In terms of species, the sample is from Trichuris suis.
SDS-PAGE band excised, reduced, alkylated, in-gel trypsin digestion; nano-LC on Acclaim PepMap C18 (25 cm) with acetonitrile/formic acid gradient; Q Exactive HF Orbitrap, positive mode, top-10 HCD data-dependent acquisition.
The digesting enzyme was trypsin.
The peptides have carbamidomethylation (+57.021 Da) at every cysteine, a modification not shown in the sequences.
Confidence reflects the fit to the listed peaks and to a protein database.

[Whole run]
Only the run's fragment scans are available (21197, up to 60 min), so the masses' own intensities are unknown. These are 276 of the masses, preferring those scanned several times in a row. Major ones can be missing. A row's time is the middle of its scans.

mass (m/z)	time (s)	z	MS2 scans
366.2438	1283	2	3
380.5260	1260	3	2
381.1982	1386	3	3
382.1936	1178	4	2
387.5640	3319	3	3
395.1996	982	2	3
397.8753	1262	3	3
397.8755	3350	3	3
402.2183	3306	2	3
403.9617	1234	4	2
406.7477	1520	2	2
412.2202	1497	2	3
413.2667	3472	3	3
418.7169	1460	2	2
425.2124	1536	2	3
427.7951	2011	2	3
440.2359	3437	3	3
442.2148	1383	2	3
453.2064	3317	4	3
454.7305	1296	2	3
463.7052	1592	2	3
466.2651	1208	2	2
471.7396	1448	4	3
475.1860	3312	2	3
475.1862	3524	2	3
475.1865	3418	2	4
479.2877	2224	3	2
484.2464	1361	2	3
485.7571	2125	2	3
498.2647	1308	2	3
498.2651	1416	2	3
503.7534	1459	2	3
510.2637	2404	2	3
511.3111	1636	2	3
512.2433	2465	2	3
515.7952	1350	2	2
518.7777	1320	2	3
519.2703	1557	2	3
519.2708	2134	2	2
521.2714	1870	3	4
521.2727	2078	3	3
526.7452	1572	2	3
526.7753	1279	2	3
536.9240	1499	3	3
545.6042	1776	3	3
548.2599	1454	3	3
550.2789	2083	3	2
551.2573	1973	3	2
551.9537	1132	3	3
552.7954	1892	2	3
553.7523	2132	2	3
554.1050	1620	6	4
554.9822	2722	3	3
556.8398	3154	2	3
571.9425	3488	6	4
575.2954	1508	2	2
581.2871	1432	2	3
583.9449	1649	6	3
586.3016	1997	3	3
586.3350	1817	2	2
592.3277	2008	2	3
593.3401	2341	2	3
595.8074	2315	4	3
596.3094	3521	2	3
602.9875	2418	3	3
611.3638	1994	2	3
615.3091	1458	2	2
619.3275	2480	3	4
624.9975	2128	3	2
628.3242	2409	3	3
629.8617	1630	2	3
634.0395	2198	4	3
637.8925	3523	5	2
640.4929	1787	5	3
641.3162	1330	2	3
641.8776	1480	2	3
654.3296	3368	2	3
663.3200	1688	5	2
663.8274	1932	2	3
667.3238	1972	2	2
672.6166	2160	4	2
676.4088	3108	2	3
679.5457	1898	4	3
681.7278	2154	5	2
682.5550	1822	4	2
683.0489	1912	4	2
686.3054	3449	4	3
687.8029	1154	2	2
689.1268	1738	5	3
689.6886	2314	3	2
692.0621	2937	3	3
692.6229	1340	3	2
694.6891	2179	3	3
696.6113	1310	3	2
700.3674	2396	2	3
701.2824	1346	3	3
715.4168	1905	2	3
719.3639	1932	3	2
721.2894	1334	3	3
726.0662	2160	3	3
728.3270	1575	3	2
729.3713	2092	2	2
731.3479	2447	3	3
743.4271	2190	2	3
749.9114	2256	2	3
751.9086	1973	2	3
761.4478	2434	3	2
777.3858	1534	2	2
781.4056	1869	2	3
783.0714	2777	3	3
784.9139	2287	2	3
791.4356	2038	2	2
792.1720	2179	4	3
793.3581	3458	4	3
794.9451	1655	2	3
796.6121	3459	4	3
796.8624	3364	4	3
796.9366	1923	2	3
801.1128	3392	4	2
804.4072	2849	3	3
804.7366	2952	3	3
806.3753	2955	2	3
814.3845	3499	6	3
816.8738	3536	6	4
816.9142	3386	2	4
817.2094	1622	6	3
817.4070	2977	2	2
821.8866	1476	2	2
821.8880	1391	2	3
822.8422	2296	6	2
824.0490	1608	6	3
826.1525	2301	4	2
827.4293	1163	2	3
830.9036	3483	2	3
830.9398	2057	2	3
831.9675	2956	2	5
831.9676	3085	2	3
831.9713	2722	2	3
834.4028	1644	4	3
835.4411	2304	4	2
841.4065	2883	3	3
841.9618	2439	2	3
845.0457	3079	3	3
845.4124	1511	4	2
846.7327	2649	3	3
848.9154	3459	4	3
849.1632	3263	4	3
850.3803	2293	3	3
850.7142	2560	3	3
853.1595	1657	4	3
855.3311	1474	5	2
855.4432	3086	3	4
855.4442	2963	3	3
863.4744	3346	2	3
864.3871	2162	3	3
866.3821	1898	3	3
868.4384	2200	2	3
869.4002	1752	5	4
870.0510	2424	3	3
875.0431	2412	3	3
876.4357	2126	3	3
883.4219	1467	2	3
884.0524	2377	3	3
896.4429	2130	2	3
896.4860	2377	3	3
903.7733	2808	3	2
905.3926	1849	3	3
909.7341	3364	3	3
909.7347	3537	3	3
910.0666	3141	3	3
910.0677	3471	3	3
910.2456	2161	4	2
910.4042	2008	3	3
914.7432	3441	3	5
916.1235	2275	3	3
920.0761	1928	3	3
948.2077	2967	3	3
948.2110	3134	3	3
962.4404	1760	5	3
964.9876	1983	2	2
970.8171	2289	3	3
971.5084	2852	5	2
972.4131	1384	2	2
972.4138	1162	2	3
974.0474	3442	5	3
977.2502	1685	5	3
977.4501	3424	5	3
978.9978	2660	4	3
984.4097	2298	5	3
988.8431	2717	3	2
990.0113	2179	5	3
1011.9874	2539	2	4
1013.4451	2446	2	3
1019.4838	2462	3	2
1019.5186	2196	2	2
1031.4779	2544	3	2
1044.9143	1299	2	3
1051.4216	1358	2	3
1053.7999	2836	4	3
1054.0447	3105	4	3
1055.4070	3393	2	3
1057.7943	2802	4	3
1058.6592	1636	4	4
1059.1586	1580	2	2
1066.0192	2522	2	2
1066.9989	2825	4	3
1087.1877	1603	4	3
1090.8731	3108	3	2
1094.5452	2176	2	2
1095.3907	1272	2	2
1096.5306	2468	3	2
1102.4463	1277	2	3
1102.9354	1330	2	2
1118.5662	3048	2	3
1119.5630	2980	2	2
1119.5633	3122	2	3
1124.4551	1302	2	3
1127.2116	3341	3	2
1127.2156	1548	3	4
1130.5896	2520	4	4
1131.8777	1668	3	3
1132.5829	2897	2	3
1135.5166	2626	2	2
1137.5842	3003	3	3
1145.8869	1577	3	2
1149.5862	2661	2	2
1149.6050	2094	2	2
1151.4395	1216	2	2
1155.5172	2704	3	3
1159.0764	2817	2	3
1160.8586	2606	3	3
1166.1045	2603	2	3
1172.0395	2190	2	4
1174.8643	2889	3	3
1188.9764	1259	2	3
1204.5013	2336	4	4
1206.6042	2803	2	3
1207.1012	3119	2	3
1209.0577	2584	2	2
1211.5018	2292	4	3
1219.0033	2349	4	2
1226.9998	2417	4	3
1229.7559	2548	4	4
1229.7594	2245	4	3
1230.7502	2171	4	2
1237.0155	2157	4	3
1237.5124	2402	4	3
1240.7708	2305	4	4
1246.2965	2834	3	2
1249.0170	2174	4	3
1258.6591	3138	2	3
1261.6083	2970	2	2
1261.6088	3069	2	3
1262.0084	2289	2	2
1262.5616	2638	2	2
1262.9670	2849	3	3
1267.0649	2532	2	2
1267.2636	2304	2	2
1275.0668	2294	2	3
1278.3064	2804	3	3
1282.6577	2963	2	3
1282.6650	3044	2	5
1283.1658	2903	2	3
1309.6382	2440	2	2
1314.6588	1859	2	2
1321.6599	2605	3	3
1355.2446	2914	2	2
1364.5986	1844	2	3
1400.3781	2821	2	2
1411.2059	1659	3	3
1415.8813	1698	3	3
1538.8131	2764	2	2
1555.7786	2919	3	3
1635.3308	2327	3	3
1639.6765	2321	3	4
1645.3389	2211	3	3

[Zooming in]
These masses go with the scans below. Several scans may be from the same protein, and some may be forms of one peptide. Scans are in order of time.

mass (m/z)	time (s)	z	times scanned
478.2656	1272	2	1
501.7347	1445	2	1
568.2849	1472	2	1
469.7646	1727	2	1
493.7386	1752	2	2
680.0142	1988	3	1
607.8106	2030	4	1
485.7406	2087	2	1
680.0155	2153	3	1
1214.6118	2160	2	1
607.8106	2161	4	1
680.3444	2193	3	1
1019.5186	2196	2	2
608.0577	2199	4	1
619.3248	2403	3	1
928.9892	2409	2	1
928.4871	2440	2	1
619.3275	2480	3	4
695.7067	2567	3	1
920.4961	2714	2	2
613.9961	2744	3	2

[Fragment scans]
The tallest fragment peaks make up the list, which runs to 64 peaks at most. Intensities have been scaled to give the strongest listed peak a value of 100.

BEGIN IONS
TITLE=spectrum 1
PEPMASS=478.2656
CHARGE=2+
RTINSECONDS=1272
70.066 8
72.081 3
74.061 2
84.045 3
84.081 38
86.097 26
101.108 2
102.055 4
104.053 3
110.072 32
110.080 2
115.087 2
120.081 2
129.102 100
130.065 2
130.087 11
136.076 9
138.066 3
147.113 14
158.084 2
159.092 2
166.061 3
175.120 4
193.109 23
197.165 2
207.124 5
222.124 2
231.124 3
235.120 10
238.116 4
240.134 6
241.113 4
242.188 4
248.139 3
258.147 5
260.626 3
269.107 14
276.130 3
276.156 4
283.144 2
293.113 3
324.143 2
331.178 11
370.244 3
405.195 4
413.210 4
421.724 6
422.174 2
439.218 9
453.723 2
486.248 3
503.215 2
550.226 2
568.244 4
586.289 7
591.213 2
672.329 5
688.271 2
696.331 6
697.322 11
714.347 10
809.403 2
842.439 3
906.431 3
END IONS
Suggested sequence: LKQFYEK [almost certain]
From: Glucose-6-phosphate isomerase (M513_06373, A0A085M671)
Ions assigned: y1-18 129.102 | imm K-17 84.081 | imm L/I 86.097 | y1 147.113 | y1-17 130.087 | y5-17 697.322 | y5 714.347 | imm Y 136.076 | y3 439.218 | y4 586.289 | y5-18 696.331 | y6^2+ 421.724 | y2-18 258.147 | b2 242.188 | y6-17^2+ 413.210 | y2 276.156 | QFYE internal 568.244 | imm E 102.055 | b3 370.244 | imm E-18 84.045 | y6 842.439 | imm F 120.081 | imm K 101.108

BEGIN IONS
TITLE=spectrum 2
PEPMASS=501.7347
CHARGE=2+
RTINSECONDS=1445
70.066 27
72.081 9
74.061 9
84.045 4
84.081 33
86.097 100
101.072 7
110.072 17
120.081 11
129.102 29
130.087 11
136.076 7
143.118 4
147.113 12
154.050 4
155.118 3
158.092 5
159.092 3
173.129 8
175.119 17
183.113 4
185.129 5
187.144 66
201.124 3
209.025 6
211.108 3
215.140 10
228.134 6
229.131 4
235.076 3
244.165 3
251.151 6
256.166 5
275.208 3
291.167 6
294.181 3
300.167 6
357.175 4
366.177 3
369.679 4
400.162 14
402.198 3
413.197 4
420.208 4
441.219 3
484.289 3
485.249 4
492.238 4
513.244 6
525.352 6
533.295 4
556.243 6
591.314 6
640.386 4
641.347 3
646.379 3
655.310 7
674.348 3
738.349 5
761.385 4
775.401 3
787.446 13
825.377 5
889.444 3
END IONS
Suggested sequence: LSM(ox)VDM(ox)FK [almost certain]
From: Glucose-6-phosphate isomerase (M513_06373, A0A085M671)
Ions assigned: imm L/I 86.097 | imm K-17 84.081 | y1-18 129.102 | y1 147.113 | imm F 120.081 | y1-17 130.087 | imm V 72.081 | a2 173.129 | y5 655.310 | y5-64 591.314 | y4 556.243 | y7-64 825.377 | y6-64 738.349 | b2-18 183.113 | y3 441.219 | y2 294.181 | b2 201.124
Another precursor seems to contribute: INELIESGK [z=2] - b2 228.134 | y3 291.167 | b3 357.175 | y4 420.208 | y5 533.295 | y6 646.379

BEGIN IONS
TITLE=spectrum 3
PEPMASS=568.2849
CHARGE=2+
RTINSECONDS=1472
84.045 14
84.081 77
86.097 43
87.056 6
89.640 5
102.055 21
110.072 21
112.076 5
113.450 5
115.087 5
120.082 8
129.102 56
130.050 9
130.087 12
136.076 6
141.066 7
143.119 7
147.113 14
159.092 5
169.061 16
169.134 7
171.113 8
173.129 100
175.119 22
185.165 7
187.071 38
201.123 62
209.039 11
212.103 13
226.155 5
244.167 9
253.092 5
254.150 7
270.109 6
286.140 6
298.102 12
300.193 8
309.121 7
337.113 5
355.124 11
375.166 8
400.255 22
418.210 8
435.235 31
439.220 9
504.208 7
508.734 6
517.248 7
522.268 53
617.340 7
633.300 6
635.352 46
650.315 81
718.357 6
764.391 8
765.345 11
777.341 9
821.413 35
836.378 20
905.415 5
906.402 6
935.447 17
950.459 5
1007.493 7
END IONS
Suggested sequence: SLVADPNYEK [almost certain]
From: Glucose-6-phosphate isomerase (M513_06373, A0A085M671)
Ions assigned: a2 173.129 | y5 650.315 | imm K-17 84.081 | b2 201.123 | y1-18 129.102 | imm L/I 86.097 | imm E 102.055 | y7 836.378 | y8 935.447 | imm E-18 84.045 | y1 147.113 | y1-17 130.087 | y6 765.345 | y3 439.220 | b3 300.193 | PNY internal 375.166 | PNYE internal 504.208 | imm N 87.056 | imm Y 136.076 | VAD internal 286.140

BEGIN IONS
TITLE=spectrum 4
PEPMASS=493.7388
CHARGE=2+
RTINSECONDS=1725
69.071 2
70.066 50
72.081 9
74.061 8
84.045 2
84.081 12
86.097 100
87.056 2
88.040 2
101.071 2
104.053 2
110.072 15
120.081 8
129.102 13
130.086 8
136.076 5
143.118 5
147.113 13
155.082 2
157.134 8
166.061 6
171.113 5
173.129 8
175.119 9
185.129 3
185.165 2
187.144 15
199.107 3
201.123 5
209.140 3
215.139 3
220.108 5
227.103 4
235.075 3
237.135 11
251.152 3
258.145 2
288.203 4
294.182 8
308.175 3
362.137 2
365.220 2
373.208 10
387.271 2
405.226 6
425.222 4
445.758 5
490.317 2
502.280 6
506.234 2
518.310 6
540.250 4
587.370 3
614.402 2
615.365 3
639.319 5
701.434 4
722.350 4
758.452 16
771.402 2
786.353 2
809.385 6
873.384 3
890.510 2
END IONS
Compared with scan 2, this peptide measures about 15.99 Da lighter. Recurring here: scan 2's b2, y1 and y2. Shifted by that mass: that scan's y3 to 425.222, y4 to 540.250, y5 to 639.319.
Suggested sequence: LSM(ox)VDMFK [almost certain]
From: Glucose-6-phosphate isomerase (M513_06373, A0A085M671)
Ions assigned: imm L/I 86.097 | y1-18 129.102 | y1 147.113 | imm K-17 84.081 | imm V 72.081 | y1-17 130.086 | imm F 120.081 | a2 173.129 | y2 294.182 | y7-64 809.385 | y5 639.319 | b2 201.123 | y4 540.250 | y3 425.222 | y6-64 722.350 | y7 873.384 | imm M 104.053 | M(ox)VD internal 362.137 | imm D 88.040 | y6 786.353

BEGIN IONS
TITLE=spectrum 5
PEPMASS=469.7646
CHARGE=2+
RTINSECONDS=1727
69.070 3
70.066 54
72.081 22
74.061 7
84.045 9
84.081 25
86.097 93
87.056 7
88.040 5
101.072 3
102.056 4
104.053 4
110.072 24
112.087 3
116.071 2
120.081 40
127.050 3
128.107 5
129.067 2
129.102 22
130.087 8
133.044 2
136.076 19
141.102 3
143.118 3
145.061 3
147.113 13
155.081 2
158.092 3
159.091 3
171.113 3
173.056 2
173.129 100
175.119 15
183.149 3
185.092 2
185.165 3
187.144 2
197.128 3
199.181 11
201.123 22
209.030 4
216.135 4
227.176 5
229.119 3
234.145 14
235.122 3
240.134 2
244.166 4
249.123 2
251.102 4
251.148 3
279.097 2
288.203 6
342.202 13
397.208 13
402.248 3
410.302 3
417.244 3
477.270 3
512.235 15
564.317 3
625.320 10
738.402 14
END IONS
Suggested sequence: SILIDYSK [almost certain]
From: Glucose-6-phosphate isomerase (M513_06373, A0A085M671)
Ions assigned: a2 173.129 | imm L/I 86.097 | imm K-17 84.081 | y1-18 129.102 | b2 201.123 | imm Y 136.076 | y4 512.235 | y6 738.402 | y2 234.145 | y3 397.208 | y1 147.113 | LID internal 342.202 | IL-28 internal 199.181 | y5 625.320 | y1-17 130.087 | IL internal 227.176 | imm D 88.040 | y2-18 216.135 | YS internal 251.102 | y7-18^2+ 417.244 | ID internal 229.119 | DY internal 279.097

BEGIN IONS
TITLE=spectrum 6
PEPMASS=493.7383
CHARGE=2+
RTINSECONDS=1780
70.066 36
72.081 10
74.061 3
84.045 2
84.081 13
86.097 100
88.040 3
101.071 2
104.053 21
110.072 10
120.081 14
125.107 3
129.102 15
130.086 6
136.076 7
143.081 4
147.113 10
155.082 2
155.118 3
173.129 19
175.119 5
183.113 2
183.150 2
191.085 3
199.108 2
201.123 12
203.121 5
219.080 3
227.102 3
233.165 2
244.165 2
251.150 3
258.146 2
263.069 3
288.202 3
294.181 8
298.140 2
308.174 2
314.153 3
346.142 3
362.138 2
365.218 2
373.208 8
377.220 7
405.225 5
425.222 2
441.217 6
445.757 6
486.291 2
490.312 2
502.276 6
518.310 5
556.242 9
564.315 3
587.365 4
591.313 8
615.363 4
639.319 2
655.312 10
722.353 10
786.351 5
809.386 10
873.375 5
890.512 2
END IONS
The same precursor as scan 4. A modification may sit on another residue here, which would move the fragments between the two sites. Recurring here: scan 4's b2, y1, y2 and y6.
Suggested sequence: LSMVDM(ox)FK [almost certain]
From: Glucose-6-phosphate isomerase (M513_06373, A0A085M671)
Ions assigned: imm L/I 86.097 | imm M 104.053 | a2 173.129 | y1-18 129.102 | imm F 120.081 | imm K-17 84.081 | b2 201.123 | y7-64 809.386 | imm V 72.081 | y6-64 722.353 | y1 147.113 | y5 655.312 | y4 556.242 | y5-64 591.313 | y2 294.181 | y3-64 377.220 | y1-17 130.086 | y3 441.217 | y6 786.351 | DM(ox) internal 263.069 | SM-28 internal 191.085 | MVD internal 346.142 | SM internal 219.080 | imm D 88.040 | b3-18 314.153 | VDM(ox) internal 362.138 | b2-18 183.113

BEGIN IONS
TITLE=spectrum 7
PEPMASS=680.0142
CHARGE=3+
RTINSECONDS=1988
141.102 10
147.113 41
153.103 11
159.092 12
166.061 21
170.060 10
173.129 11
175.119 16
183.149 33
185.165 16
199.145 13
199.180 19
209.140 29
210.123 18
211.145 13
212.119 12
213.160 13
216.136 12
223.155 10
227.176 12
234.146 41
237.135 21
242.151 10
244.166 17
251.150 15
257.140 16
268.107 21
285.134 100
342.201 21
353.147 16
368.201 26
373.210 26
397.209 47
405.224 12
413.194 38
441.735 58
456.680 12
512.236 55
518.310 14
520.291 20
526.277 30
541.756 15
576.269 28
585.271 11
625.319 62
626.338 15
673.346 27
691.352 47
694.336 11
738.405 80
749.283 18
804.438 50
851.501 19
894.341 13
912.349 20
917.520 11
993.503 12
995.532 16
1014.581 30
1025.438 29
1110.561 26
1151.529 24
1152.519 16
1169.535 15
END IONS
Compared with scan 5, the neutral mass is about 1099.51 Da heavier. Recurring here: that scan's y1, y2, y3, y4, y5 and y6.
Suggested sequence: FHQLFGTPDGSILIDYSK [almost certain]
From: Glucose-6-phosphate isomerase (M513_06373, A0A085M671)
Ions assigned: b2 285.134 | y6 738.405 | y5 625.319 | y4 512.236 | y3 397.209 | y1 147.113 | y2 234.146 | b3 413.194 | b4 526.277 | b5 673.346 | y10 1110.561 | LID internal 342.201 | IL-28 internal 199.180 | y9 995.532 | a2 257.140 | b11-18 1169.535 | b10-18^2+ 541.756 | y2-18 216.136 | IL internal 227.176 | b11-18^2+ 585.271 | QL internal 242.151

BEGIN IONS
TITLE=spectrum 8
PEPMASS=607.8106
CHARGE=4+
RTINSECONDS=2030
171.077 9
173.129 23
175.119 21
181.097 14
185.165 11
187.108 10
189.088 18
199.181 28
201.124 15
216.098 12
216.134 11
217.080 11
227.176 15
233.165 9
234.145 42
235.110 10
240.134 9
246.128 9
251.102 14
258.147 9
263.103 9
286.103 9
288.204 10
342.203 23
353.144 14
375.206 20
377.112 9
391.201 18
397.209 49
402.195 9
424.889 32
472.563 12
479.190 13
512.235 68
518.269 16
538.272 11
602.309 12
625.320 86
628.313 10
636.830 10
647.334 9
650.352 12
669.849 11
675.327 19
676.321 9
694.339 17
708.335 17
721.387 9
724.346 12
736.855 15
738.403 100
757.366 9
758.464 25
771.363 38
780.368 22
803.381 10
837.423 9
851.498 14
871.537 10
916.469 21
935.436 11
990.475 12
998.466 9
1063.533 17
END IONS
Against scan 7, the neutral mass is about 390.19 Da heavier. Shared peaks include scan 7's y2, y3, y4, y5 and y6. Shifted by that mass: that scan's b2 to 675.327 (b5 here), b3 to 803.381 (b6 here), b4 to 916.469 (b7 here), b5 to 1063.533 (b8 here).
Suggested sequence: FDKFHQLFGTPDGSILIDYSK [almost certain]
From: Glucose-6-phosphate isomerase (M513_06373, A0A085M671)
Ions assigned: y6 738.403 | y5 625.320 | y4 512.235 | y3 397.209 | y2 234.145 | IL-28 internal 199.181 | LID internal 342.203 | SI-28 internal 173.129 | b14-18^2+ 780.368 | b7 916.469 | b5 675.327 | b3 391.201 | b8 1063.533 | b12-18^2+ 708.335 | SI internal 201.124 | b13-18^2+ 736.855 | IL internal 227.176 | y7 851.498 | YS internal 251.102 | b10-18^2+ 602.309 | b4 538.272 | y2-18 216.134 | b6 803.381 | a2 235.110 | b6^2+ 402.195 | GSI-18 internal 240.134 | b2 263.103 | GSI internal 258.147 | a5 647.334

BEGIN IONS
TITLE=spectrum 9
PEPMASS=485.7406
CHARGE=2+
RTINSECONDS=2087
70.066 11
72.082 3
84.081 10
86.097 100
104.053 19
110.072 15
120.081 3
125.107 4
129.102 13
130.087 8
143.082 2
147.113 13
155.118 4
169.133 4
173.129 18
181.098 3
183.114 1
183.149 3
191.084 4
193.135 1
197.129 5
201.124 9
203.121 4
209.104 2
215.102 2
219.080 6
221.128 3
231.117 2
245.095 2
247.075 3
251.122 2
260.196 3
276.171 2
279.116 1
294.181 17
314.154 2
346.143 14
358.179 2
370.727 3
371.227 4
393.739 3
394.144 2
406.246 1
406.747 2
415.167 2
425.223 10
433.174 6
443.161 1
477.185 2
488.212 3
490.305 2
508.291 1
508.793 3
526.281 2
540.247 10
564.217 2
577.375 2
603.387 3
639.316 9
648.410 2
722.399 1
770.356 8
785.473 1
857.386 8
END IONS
Compared with scan 6, this peptide measures about 16.00 Da lighter. The peaks in common include scan 6's b2, y1 and y2. Shifted by that mass: that scan's y3 to 425.223, y4 to 540.247, y5 to 639.316, y6 to 770.356.
Suggested sequence: LSMVDMFK [almost certain]
From: Glucose-6-phosphate isomerase (M513_06373, A0A085M671)
Ions assigned: imm L/I 86.097 | imm M 104.053 | a2 173.129 | y2 294.181 | MVD internal 346.143 | y1 147.113 | y1-18 129.102 | y4 540.247 | imm K-17 84.081 | y3 425.223 | b2 201.124 | y5 639.316 | y1-17 130.087 | y7 857.386 | y6 770.356 | SM internal 219.080 | SMVD internal 433.174 | MV-28 internal 203.121 | SM-28 internal 191.084 | imm F 120.081 | imm V 72.082 | DM internal 247.075 | DMF internal 394.144 | y2-18 276.171 | MV internal 231.117 | MF-28 internal 251.122 | b3-18 314.154 | MVDM internal 477.185 | VD internal 215.102 | MF internal 279.116 | b2-18 183.114

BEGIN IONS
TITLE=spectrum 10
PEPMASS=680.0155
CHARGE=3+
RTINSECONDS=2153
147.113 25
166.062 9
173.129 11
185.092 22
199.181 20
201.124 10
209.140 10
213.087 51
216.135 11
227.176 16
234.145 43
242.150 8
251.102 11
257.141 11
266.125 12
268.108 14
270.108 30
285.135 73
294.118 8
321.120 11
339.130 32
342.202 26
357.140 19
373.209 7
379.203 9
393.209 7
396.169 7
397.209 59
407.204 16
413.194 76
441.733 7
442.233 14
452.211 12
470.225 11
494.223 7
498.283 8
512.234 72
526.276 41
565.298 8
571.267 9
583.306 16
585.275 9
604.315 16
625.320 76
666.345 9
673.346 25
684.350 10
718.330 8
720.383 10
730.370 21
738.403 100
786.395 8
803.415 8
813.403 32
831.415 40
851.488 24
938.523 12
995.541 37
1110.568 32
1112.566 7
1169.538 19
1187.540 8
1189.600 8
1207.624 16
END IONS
The same precursor as scan 7, but 3 min later. Shared peaks include that scan's y1, y2, y3, y4, y5, y6, y9 and y10.
Suggested sequence: FHQLFGTPDGSILIDYSK [almost certain]
From: Glucose-6-phosphate isomerase (M513_06373, A0A085M671)
Ions assigned: y6 738.403 | b3 413.194 | y5 625.320 | b2 285.135 | y4 512.234 | y3 397.209 | PD internal 213.087 | y2 234.145 | b4 526.276 | b7 831.415 | y9 995.541 | y10 1110.568 | b7-18 813.403 | PDG internal 270.108 | LID internal 342.202 | y1 147.113 | b5 673.346 | y7 851.488 | PD-28 internal 185.092 | b6 730.370 | IL-28 internal 199.181 | b11-18 1169.538 | PDGS internal 357.140 | IL internal 227.176 | b7-18^2+ 407.204 | y11 1207.624 | PDGSIL internal 583.306 | y11^2+ 604.315 | HQ internal 266.125 | y8 938.523 | YS internal 251.102 | y2-18 216.135 | PDGSI internal 470.225 | a2 257.141 | SI-28 internal 173.129 | SI internal 201.124 | b11-18^2+ 585.275 | a7 803.415 | b11 1187.540 | QL internal 242.150 | y11-18 1189.600 | a4 498.283 | b3-17 396.169 | y4-18 494.223

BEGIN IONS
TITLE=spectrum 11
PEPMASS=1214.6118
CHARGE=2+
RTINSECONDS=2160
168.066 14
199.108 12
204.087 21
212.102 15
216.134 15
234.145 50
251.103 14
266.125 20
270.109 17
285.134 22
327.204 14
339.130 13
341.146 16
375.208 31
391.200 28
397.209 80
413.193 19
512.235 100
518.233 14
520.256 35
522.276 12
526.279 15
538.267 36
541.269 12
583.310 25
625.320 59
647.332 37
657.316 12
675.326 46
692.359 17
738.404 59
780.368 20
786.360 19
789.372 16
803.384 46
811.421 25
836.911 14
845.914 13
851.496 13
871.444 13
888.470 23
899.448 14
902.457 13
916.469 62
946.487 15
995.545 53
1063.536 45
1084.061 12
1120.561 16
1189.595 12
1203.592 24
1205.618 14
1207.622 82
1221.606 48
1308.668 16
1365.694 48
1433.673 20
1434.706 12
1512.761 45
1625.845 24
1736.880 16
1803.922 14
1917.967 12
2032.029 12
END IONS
The same neutral mass as scan 8, in a different charge state, but 2 min later. Recurring here: that scan's b7, b8, y2, y3, y4, y5, y6 and y7.
Suggested sequence: FDKFHQLFGTPDGSILIDYSK [almost certain]
From: Glucose-6-phosphate isomerase (M513_06373, A0A085M671)
Ions assigned: y4 512.235 | y11 1207.622 | y3 397.209 | b7 916.469 | y5 625.320 | y6 738.404 | y9 995.545 | y2 234.145 | b10 1221.606 | y13 1365.694 | b5 675.326 | b6 803.384 | b8 1063.536 | y14 1512.761 | a5 647.332 | b4 538.267 | b4-18 520.256 | b3 391.200 | PDGSIL internal 583.310 | b10-18 1203.592 | y15 1625.845 | a7 888.470 | FH internal 285.134 | HQ internal 266.125 | b14-18^2+ 780.368 | b6-17 786.360 | FHQ internal 413.193 | PDG internal 270.109 | b14^2+ 789.372 | b9 1120.561 | y12 1308.668 | y16-17 1736.880 | FHQL internal 526.279 | y2-18 216.134 | b15-18^2+ 836.911 | parent-18^2+ 1205.618 | b16 1803.922 | YS internal 251.103 | b7-17 899.448 | b15^2+ 845.914 | b16^2+ 902.457 | y7 851.496 | TP internal 199.108 | b18 2032.029 | b5-18 657.316

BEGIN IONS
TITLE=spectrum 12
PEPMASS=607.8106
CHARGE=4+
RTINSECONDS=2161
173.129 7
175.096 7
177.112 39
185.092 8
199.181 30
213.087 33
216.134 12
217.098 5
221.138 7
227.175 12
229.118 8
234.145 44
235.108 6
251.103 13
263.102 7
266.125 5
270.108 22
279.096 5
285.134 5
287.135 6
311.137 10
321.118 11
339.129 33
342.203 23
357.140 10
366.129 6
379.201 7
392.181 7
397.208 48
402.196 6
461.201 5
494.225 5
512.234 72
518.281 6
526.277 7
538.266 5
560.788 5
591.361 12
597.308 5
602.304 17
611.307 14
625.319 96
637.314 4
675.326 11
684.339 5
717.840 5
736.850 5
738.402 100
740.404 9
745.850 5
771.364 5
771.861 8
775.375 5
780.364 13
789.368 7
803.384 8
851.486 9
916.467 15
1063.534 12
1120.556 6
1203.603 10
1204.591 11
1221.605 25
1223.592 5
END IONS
Same precursor as scan 8, but 2 min later. Recurring here: that scan's b7, b8, y2, y3, y4, y5, y6 and y7.
Suggested sequence: FDKFHQLFGTPDGSILIDYSK [almost certain]
From: Glucose-6-phosphate isomerase (M513_06373, A0A085M671)
Ions assigned: y6 738.402 | y5 625.319 | y4 512.234 | y3 397.208 | y2 234.145 | PD internal 213.087 | IL-28 internal 199.181 | b10 1221.605 | LID internal 342.203 | PDG internal 270.108 | b10-18^2+ 602.304 | b7 916.467 | b10^2+ 611.307 | YS internal 251.103 | b14-18^2+ 780.364 | IL internal 227.175 | y2-18 216.134 | b8 1063.534 | b5 675.326 | PDGS internal 357.140 | b10-18 1203.603 | y7 851.486 | ID internal 229.118 | PD-28 internal 185.092 | b6 803.384 | b14^2+ 789.368 | FHQL internal 526.277 | IDY internal 392.181 | b2 263.102 | y3-18 379.201 | a2 235.108 | DYS internal 366.129 | b9 1120.556 | b6^2+ 402.196 | b4 538.266 | DY internal 279.096 | b9^2+ 560.788 | y4-18 494.225 | b13^2+ 745.850 | HQ internal 266.125 | b13-18^2+ 736.850 | FH internal 285.134

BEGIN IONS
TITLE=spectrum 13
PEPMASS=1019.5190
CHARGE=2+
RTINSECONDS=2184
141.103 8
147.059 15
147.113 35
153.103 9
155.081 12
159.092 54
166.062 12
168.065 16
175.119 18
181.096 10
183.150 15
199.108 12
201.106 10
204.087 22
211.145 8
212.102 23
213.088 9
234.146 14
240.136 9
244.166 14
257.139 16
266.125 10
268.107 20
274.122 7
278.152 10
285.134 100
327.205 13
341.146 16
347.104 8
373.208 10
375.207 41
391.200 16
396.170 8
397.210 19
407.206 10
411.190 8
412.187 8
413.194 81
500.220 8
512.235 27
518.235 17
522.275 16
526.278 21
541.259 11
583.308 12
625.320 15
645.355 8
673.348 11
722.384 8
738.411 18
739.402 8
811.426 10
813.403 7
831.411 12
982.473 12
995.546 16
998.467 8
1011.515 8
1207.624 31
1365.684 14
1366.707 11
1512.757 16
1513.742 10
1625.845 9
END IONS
The same neutral mass as scan 10, in a different charge state. Recurring here: scan 10's y1, y2, y3, y4, y5, y6, y9 and y11.
Suggested sequence: FHQLFGTPDGSILIDYSK [almost certain]
From: Glucose-6-phosphate isomerase (M513_06373, A0A085M671)
Ions assigned: b2 285.134 | b3 413.194 | y1 147.113 | y11 1207.624 | y4 512.235 | b4 526.278 | y3 397.210 | y6 738.411 | y14 1512.757 | y9 995.546 | a2 257.139 | y5 625.320 | y2 234.146 | y13 1365.684 | TP internal 199.108 | b7 831.411 | PDGSIL internal 583.308 | b5 673.348 | TP-18 internal 181.096 | HQ internal 266.125 | y15 1625.845 | PD internal 213.088 | b3-17 396.170 | a5 645.355 | b7-18 813.403

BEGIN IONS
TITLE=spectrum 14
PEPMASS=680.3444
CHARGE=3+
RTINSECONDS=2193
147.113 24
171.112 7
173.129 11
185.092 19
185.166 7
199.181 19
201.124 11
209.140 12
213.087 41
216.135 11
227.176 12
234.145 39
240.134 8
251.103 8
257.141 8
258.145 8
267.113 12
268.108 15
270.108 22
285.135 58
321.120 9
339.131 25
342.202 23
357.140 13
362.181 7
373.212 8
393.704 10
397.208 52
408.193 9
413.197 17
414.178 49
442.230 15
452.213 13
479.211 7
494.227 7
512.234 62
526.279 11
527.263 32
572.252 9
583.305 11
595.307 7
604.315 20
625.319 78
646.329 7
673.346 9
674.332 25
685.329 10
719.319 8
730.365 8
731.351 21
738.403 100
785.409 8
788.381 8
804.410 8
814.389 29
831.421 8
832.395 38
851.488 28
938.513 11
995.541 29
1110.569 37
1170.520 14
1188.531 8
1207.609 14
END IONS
Compared with scan 10, this peptide measures about 0.99 Da heavier. Shared peaks include scan 10's y4, y5, y6, y7, y8, y9, y10 and y11^2+. Moved by the same mass: that scan's b3 to 414.178, b4 to 527.263, b5 to 674.332, b6 to 731.351, b7 to 832.395.
Suggested sequence: FHQ(deam)LFGTPDGSILIDYSK [almost certain]
From: Glucose-6-phosphate isomerase (M513_06373, A0A085M671)
Ions assigned: y6 738.403 | y5 625.319 | y4 512.234 | b2 285.135 | y3 397.208 | b3 414.178 | PD internal 213.087 | y2 234.145 | b7 832.395 | y10 1110.569 | b4 527.263 | b7-18 814.389 | y9 995.541 | y7 851.488 | b5 674.332 | y1 147.113 | LID internal 342.202 | PDG internal 270.108 | b6 731.351 | y11^2+ 604.315 | PD-28 internal 185.092 | IL-28 internal 199.181 | b11-18 1170.520 | PDGS internal 357.140 | IL internal 227.176 | SI-28 internal 173.129 | y2-18 216.135 | y8 938.513 | PDGSIL internal 583.305 | SI internal 201.124 | b7-17^2+ 408.193 | YS internal 251.103 | b11 1188.531 | GSI internal 258.145 | GSI-18 internal 240.134 | a2 257.141 | IDYS internal 479.211 | y12-17^2+ 646.329 | y11-18^2+ 595.307 | y4-18 494.227

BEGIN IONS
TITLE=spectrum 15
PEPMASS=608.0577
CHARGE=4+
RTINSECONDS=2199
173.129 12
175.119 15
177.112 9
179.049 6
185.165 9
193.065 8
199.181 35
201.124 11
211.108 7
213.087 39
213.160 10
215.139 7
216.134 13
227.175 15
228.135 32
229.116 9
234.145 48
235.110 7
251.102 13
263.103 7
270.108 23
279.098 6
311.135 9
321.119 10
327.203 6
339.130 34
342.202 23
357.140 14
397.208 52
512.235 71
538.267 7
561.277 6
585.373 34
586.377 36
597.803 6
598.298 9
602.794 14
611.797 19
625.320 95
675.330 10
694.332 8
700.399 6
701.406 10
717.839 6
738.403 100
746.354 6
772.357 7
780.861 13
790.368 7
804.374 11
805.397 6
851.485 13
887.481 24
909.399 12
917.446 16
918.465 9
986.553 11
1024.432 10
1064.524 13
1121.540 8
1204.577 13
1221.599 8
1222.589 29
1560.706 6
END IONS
Against scan 8, this peptide measures about 0.99 Da heavier. Shared peaks include scan 8's b4, b5, y2, y3, y4, y5, y6 and y7. Shifted by that mass: that scan's b6 to 804.374, b7 to 917.446, b8 to 1064.524.
Suggested sequence: FDKFHQ(deam)LFGTPDGSILIDYSK [almost certain]
From: Glucose-6-phosphate isomerase (M513_06373, A0A085M671)
Ions assigned: y6 738.403 | y5 625.320 | y4 512.235 | y3 397.208 | y2 234.145 | PD internal 213.087 | IL-28 internal 199.181 | b10 1222.589 | LID internal 342.202 | PDG internal 270.108 | b10^2+ 611.797 | b7 917.446 | IL internal 227.175 | PDGS internal 357.140 | b10-18^2+ 602.794 | b14-18^2+ 780.861 | b10-18 1204.577 | YS internal 251.102 | y7 851.485 | b8 1064.524 | y2-18 216.134 | SI-28 internal 173.129 | SI internal 201.124 | b6 804.374 | b5 675.330 | b9 1121.540 | b2 263.103 | b4 538.267 | a2 235.110 | DY internal 279.098 | b13^2+ 746.354 | b9^2+ 561.277 | b12^2+ 717.839 | b14-18 1560.706

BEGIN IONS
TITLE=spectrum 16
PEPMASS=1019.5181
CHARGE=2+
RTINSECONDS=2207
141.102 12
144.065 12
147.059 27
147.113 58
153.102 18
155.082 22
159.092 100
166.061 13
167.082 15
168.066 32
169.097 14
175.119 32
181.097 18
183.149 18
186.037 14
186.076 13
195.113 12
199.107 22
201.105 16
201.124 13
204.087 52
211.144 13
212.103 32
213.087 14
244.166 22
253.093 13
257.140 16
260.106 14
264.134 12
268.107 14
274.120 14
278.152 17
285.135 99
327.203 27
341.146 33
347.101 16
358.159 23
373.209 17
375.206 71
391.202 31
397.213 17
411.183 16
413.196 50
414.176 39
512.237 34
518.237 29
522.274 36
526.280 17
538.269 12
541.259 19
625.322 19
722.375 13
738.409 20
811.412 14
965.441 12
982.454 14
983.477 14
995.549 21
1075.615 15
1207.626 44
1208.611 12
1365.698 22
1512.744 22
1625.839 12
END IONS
Same neutral mass as scan 7, in a different charge state, but 4 min later. The peaks in common include that scan's b3, b4, y1, y3, y4, y5, y6 and y9.
Suggested sequence: FHQLFGTPDGSILIDYSK [almost certain]
From: Glucose-6-phosphate isomerase (M513_06373, A0A085M671)
Ions assigned: b2 285.135 | y1 147.113 | b3 413.196 | y11 1207.626 | y4 512.237 | y14 1512.744 | y13 1365.698 | y9 995.549 | y6 738.409 | y5 625.322 | b4 526.280 | y3 397.213 | a2 257.140 | y15 1625.839

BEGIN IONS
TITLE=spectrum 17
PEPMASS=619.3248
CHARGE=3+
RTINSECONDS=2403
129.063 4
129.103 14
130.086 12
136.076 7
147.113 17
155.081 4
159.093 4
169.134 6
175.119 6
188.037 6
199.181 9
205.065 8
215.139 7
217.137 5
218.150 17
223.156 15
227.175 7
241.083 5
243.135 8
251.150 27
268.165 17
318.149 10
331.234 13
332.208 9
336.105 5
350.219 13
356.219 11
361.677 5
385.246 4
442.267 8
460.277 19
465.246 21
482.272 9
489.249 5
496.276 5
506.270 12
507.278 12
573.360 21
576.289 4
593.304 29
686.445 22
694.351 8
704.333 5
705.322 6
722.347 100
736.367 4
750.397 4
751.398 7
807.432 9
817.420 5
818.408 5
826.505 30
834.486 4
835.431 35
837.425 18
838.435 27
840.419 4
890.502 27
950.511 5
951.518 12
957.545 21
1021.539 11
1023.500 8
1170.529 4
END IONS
Suggested sequence: HLVDQELMGM(ox)LIELAK [almost certain]
From: Glucose-6-phosphate isomerase (M513_06373, A0A085M671)
Ions assigned: b6 722.347 | b7 835.431 | y8-64 826.505 | b5 593.304 | y8 890.502 | b2 251.150 | y6 686.445 | y5 573.360 | b4 465.246 | y9-64 957.545 | y4 460.277 | y2 218.150 | y1 147.113 | a2 223.156 | y1-18 129.103 | y3 331.234 | b3 350.219 | y1-17 130.086 | y9 1021.539 | LIE internal 356.219 | GM(ox)L internal 318.149 | b3-18 332.208 | LI-28 internal 199.181 | a7 807.432 | GM(ox) internal 205.065 | b9 1023.500 | a6 694.351 | EL internal 243.135 | y4-18 442.267 | EL-28 internal 215.139 | LI internal 227.175 | b6-17 705.322 | MGM(ox) internal 336.105 | b7-18 817.420 | b6^2+ 361.677 | b7-17 818.408 | b6-18 704.333 | b10 1170.529
Another precursor seems to contribute: ATLLSMIPSFR [z=2] - y1 175.119 | y4 506.270 | y6 750.397 | y7 837.425 | y8 950.511

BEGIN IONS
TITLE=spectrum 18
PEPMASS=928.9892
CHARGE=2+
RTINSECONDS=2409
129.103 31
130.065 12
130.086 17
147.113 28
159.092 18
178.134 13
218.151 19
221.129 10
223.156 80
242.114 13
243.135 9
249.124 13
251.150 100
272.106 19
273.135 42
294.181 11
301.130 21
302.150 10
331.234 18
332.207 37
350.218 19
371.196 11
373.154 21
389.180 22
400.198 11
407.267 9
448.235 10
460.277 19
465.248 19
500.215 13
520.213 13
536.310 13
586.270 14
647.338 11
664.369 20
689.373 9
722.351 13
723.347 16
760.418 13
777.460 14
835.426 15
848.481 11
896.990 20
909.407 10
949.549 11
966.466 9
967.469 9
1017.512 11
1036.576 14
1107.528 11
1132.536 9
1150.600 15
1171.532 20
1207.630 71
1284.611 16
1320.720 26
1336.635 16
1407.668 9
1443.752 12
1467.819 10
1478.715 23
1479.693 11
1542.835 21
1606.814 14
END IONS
Suggested sequence: HLVDQELMGM(ox)LIELAK with an M+1 precursor [highly likely]; HLVDQELM(ox)GMLIELAK with an M+1 precursor [less likely]
From: Glucose-6-phosphate isomerase (M513_06373, A0A085M671)
Ions assigned (best match): b2 251.150 | a2 223.156 | b3-18 332.207 | y1-18 129.103 | y1 147.113 | y2 218.151 | b3 350.218 | b4 465.248 | y4 460.277 | y3 331.234 | y1-17 130.086 | b7 835.426 | b6 722.351 | b8 13C 967.469 | b8 966.466

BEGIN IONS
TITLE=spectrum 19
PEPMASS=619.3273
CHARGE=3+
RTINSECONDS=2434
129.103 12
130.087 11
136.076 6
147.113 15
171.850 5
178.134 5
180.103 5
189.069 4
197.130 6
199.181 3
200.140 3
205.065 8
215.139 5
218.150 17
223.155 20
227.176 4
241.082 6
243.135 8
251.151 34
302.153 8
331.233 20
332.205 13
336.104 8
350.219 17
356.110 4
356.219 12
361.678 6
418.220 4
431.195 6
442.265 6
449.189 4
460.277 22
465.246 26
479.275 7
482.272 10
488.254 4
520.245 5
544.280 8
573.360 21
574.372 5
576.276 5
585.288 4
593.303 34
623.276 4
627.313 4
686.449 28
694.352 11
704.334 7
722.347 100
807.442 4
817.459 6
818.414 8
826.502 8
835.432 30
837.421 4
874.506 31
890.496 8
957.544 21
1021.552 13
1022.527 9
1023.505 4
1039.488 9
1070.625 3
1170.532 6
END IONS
The same precursor as scan 17. A modification may sit on another residue here, which would move the fragments between the two sites. Recurring here: scan 17's b10, y1, y2, y3, y4, y5, y6 and y9.
Suggested sequence: HLVDQELM(ox)GMLIELAK [almost certain]
From: Glucose-6-phosphate isomerase (M513_06373, A0A085M671)
Ions assigned: b6 722.347 | b2 251.151 | b5 593.303 | y8 874.506 | b7 835.432 | y6 686.449 | b4 465.246 | y4 460.277 | y5 573.360 | y9-64 957.544 | y3 331.233 | a2 223.155 | y2 218.150 | b3 350.219 | y1 147.113 | y9 1021.552 | b3-18 332.205 | LIE internal 356.219 | y1-18 129.103 | y1-17 130.087 | a6 694.352 | b9 1039.488 | M(ox)G internal 205.065 | GML internal 302.153 | M(ox)GM internal 336.104 | EL internal 243.135 | b6-18 704.334 | b6^2+ 361.678 | y4-18 442.265 | b10 1170.532 | EL-28 internal 215.139 | b9^2+ 520.245 | b5-17 576.276 | LI internal 227.176 | GM internal 189.069 | LM(ox)GM internal 449.189 | b7^2+ 418.220 | y2-18 200.140 | y10-64 1070.625 | LI-28 internal 199.181

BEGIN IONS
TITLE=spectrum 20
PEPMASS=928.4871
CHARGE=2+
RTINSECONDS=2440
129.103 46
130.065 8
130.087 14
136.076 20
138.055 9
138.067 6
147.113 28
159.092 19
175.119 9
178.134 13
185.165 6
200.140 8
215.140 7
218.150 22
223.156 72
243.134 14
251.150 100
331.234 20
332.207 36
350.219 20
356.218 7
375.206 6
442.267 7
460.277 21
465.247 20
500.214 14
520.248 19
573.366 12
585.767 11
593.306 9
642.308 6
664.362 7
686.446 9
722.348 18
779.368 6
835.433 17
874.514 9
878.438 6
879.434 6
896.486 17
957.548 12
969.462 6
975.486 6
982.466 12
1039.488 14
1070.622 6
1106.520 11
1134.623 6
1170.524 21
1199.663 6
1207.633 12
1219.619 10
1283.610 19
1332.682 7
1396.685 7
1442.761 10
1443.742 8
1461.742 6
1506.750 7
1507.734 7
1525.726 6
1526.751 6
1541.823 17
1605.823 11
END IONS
Same neutral mass as scan 19, in a different charge state and at about the same time. Recurring here: scan 19's b10, y1, y2, y3, y4, y5, y6 and y8.
Suggested sequence: HLVDQELM(ox)GMLIELAK [almost certain]
From: Glucose-6-phosphate isomerase (M513_06373, A0A085M671)
Ions assigned: b2 251.150 | a2 223.156 | y1-18 129.103 | b3-18 332.207 | y1 147.113 | y2 218.150 | b10 1170.524 | y4 460.277 | b4 465.247 | y3 331.234 | b3 350.219 | b9^2+ 520.248 | b11 1283.610 | b6 722.348 | y14-64 1541.823 | b7 835.433 | parent-64^2+ 896.486 | y1-17 130.087 | EL internal 243.134 | b9 1039.488 | b8 982.466 | y5 573.366 | y9-64 957.548 | y14 1605.823 | b10^2+ 585.767 | y13-64 1442.761 | b11-64 1219.619 | b5 593.306 | y8 874.514 | y6 686.446 | y2-18 200.140 | EL-28 internal 215.140 | b13-18 1507.734 | y4-18 442.267 | b12 1396.685 | y13 1506.750 | LIE internal 356.218 | y10-64 1070.622 | y10 1134.623 | b9-64 975.486 | b13-64 1461.742 | b13 1525.726 | y11-64 1199.663 | b11^2+ 642.308

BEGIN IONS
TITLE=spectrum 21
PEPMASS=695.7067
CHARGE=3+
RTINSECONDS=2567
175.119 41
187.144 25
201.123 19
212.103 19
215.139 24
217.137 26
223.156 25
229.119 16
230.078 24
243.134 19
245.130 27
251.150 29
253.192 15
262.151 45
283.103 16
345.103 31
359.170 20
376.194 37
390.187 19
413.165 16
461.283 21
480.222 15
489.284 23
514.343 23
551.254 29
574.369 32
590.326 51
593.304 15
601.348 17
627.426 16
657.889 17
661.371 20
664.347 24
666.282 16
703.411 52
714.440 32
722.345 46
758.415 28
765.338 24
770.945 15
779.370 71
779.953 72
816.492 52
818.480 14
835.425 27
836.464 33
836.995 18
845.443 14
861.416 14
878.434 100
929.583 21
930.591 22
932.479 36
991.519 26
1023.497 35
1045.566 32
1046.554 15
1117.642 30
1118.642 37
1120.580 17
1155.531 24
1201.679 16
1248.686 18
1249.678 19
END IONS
Suggested sequence: HLVDQELMGMLIELAKSR with an M+2 precursor [almost certain]
From: Glucose-6-phosphate isomerase (M513_06373, A0A085M671)
Ions assigned: y7 816.492 | y6 703.411 | b6 722.345 | y2 262.151 | y1 175.119 | y10 13C 1118.642 | b9 1023.497 | y5 574.369 | y10 1117.642 | b2 251.150 | b7 835.425 | a2 223.156 | y8 13C 930.591 | y8 929.583 | y4 461.283 | y11 1248.686 | b5 593.304

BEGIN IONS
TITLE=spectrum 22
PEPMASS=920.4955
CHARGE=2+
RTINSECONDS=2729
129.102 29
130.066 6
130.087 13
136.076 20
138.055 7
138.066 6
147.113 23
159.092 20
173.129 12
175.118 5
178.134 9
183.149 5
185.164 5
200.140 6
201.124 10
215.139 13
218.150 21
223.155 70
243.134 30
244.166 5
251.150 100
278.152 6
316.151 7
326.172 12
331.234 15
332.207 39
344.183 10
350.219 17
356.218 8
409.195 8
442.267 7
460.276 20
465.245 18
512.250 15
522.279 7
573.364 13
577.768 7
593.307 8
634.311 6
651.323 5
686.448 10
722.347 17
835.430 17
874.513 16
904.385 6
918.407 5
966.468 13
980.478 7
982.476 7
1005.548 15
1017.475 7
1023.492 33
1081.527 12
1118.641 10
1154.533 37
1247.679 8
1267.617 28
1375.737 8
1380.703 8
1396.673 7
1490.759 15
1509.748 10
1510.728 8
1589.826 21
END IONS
Against scan 17, this peptide measures about 15.98 Da lighter. The peaks in common include that scan's b7, b9, y1, y2, y3, y4, y5 and y6. Shifted by that mass: that scan's b10 to 1154.533, y8 to 874.513, y9 to 1005.548.
Suggested sequence: HLVDQELMGMLIELAK [highly likely]
From: Glucose-6-phosphate isomerase (M513_06373, A0A085M671)
Ions assigned: b2 251.150 | a2 223.155 | b3-18 332.207 | b10 1154.533 | b9 1023.492 | EL internal 243.134 | y1-18 129.102 | b11 1267.617 | y1 147.113 | y2 218.150 | y14 1589.826 | y4 460.276 | b4 465.245 | b6 722.347 | b3 350.219 | b7 835.430 | y8 874.513 | y9 1005.548 | y3 331.234 | b9^2+ 512.250 | y13 1490.759 | y1-17 130.087 | EL-28 internal 215.139 | y5 573.364 | b8 966.468 | y10 1118.641 | y6 686.448 | b13 1509.748 | y2-17 201.124 | LIE internal 356.218 | y11 1247.679 | b5 593.307 | y12 1375.737 | b12 1380.703 | y4-18 442.267 | b10^2+ 577.768 | b11^2+ 634.311 | y2-18 200.140

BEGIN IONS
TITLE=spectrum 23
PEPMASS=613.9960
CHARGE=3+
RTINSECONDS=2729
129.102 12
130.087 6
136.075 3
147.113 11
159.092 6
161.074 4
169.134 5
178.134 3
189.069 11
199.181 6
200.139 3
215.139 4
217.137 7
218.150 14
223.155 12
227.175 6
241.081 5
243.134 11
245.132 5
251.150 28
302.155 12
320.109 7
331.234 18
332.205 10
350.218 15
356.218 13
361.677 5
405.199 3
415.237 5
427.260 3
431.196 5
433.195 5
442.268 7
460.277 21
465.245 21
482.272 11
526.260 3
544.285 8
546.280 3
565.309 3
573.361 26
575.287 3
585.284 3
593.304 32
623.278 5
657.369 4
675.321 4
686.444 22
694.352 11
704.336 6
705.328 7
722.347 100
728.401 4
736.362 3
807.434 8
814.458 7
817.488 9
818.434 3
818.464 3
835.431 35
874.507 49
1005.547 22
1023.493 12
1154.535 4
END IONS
The same neutral mass as scan 22, at another charge and at about the same time. Shared peaks include that scan's y1, y2, y3, y4, y5, y6, y8 and y9.
Suggested sequence: HLVDQELMGMLIELAK [almost certain]
From: Glucose-6-phosphate isomerase (M513_06373, A0A085M671)
Ions assigned: b6 722.347 | y8 874.507 | b7 835.431 | b5 593.304 | b2 251.150 | y5 573.361 | y6 686.444 | y9 1005.547 | y4 460.277 | b4 465.245 | y3 331.234 | b3 350.218 | y2 218.150 | LIE internal 356.218 | b9 1023.493 | LMG internal 302.155 | a2 223.155 | y1-18 129.102 | EL internal 243.134 | y1 147.113 | a6 694.352 | MG internal 189.069 | b3-18 332.205 | y7 817.488 | a7 807.434 | y4-18 442.268 | MGM internal 320.109 | LM-28 internal 217.137 | b6-18 704.336 | y1-17 130.087 | LI internal 227.175 | LI-28 internal 199.181 | GMLI internal 415.237 | LM internal 245.132 | ELMG internal 431.196 | b6^2+ 361.677 | LMGM internal 433.195 | EL-28 internal 215.139 | MG-28 internal 161.074 | b10 1154.535 | y2-18 200.139 | a5 565.309

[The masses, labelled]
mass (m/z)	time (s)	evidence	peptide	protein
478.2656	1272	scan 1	LKQFYEK	Glucose-6-phosphate isomerase (A0A085M671)
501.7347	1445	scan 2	LSM(ox)VDM(ox)FK	Glucose-6-phosphate isomerase (A0A085M671)
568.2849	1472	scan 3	SLVADPNYEK	Glucose-6-phosphate isomerase (A0A085M671)
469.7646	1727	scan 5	SILIDYSK	Glucose-6-phosphate isomerase (A0A085M671)
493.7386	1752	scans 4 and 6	LSM(ox)VDMFK	Glucose-6-phosphate isomerase (A0A085M671)
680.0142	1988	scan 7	FHQLFGTPDGSILIDYSK	Glucose-6-phosphate isomerase (A0A085M671)
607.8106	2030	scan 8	FDKFHQLFGTPDGSILIDYSK	Glucose-6-phosphate isomerase (A0A085M671)
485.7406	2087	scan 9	LSMVDMFK	Glucose-6-phosphate isomerase (A0A085M671)
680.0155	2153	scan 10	FHQLFGTPDGSILIDYSK	Glucose-6-phosphate isomerase (A0A085M671)
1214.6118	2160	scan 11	FDKFHQLFGTPDGSILIDYSK	Glucose-6-phosphate isomerase (A0A085M671)
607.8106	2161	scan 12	FDKFHQLFGTPDGSILIDYSK	Glucose-6-phosphate isomerase (A0A085M671)
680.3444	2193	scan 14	FHQ(deam)LFGTPDGSILIDYSK	Glucose-6-phosphate isomerase (A0A085M671)
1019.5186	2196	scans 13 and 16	FHQLFGTPDGSILIDYSK	Glucose-6-phosphate isomerase (A0A085M671)
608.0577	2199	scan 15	FDKFHQ(deam)LFGTPDGSILIDYSK	Glucose-6-phosphate isomerase (A0A085M671)
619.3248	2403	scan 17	HLVDQELMGM(ox)LIELAK	Glucose-6-phosphate isomerase (A0A085M671)
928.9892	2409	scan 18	HLVDQELMGM(ox)LIELAK with an M+1 precursor (site uncertain)	Glucose-6-phosphate isomerase (A0A085M671)
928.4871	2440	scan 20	HLVDQELM(ox)GMLIELAK	Glucose-6-phosphate isomerase (A0A085M671)
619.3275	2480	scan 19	HLVDQELM(ox)GMLIELAK	Glucose-6-phosphate isomerase (A0A085M671)
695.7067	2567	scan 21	HLVDQELMGMLIELAKSR with an M+2 precursor	Glucose-6-phosphate isomerase (A0A085M671)
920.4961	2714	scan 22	HLVDQELMGMLIELAK	Glucose-6-phosphate isomerase (A0A085M671)
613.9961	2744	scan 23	HLVDQELMGMLIELAK	Glucose-6-phosphate isomerase (A0A085M671)

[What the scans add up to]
- Scans 1, 2, 3, 4, 5, 6, 7, 8, 9, 10, 11, 12, 13, 14, 15, 16, 17, 18, 19, 20, 21, 22 and 23: 8 peptides of Glucose-6-phosphate isomerase (M513_06373, A0A085M671). These scans cover residues 154-170, 175-182 and 188-226 of its 1108 residues.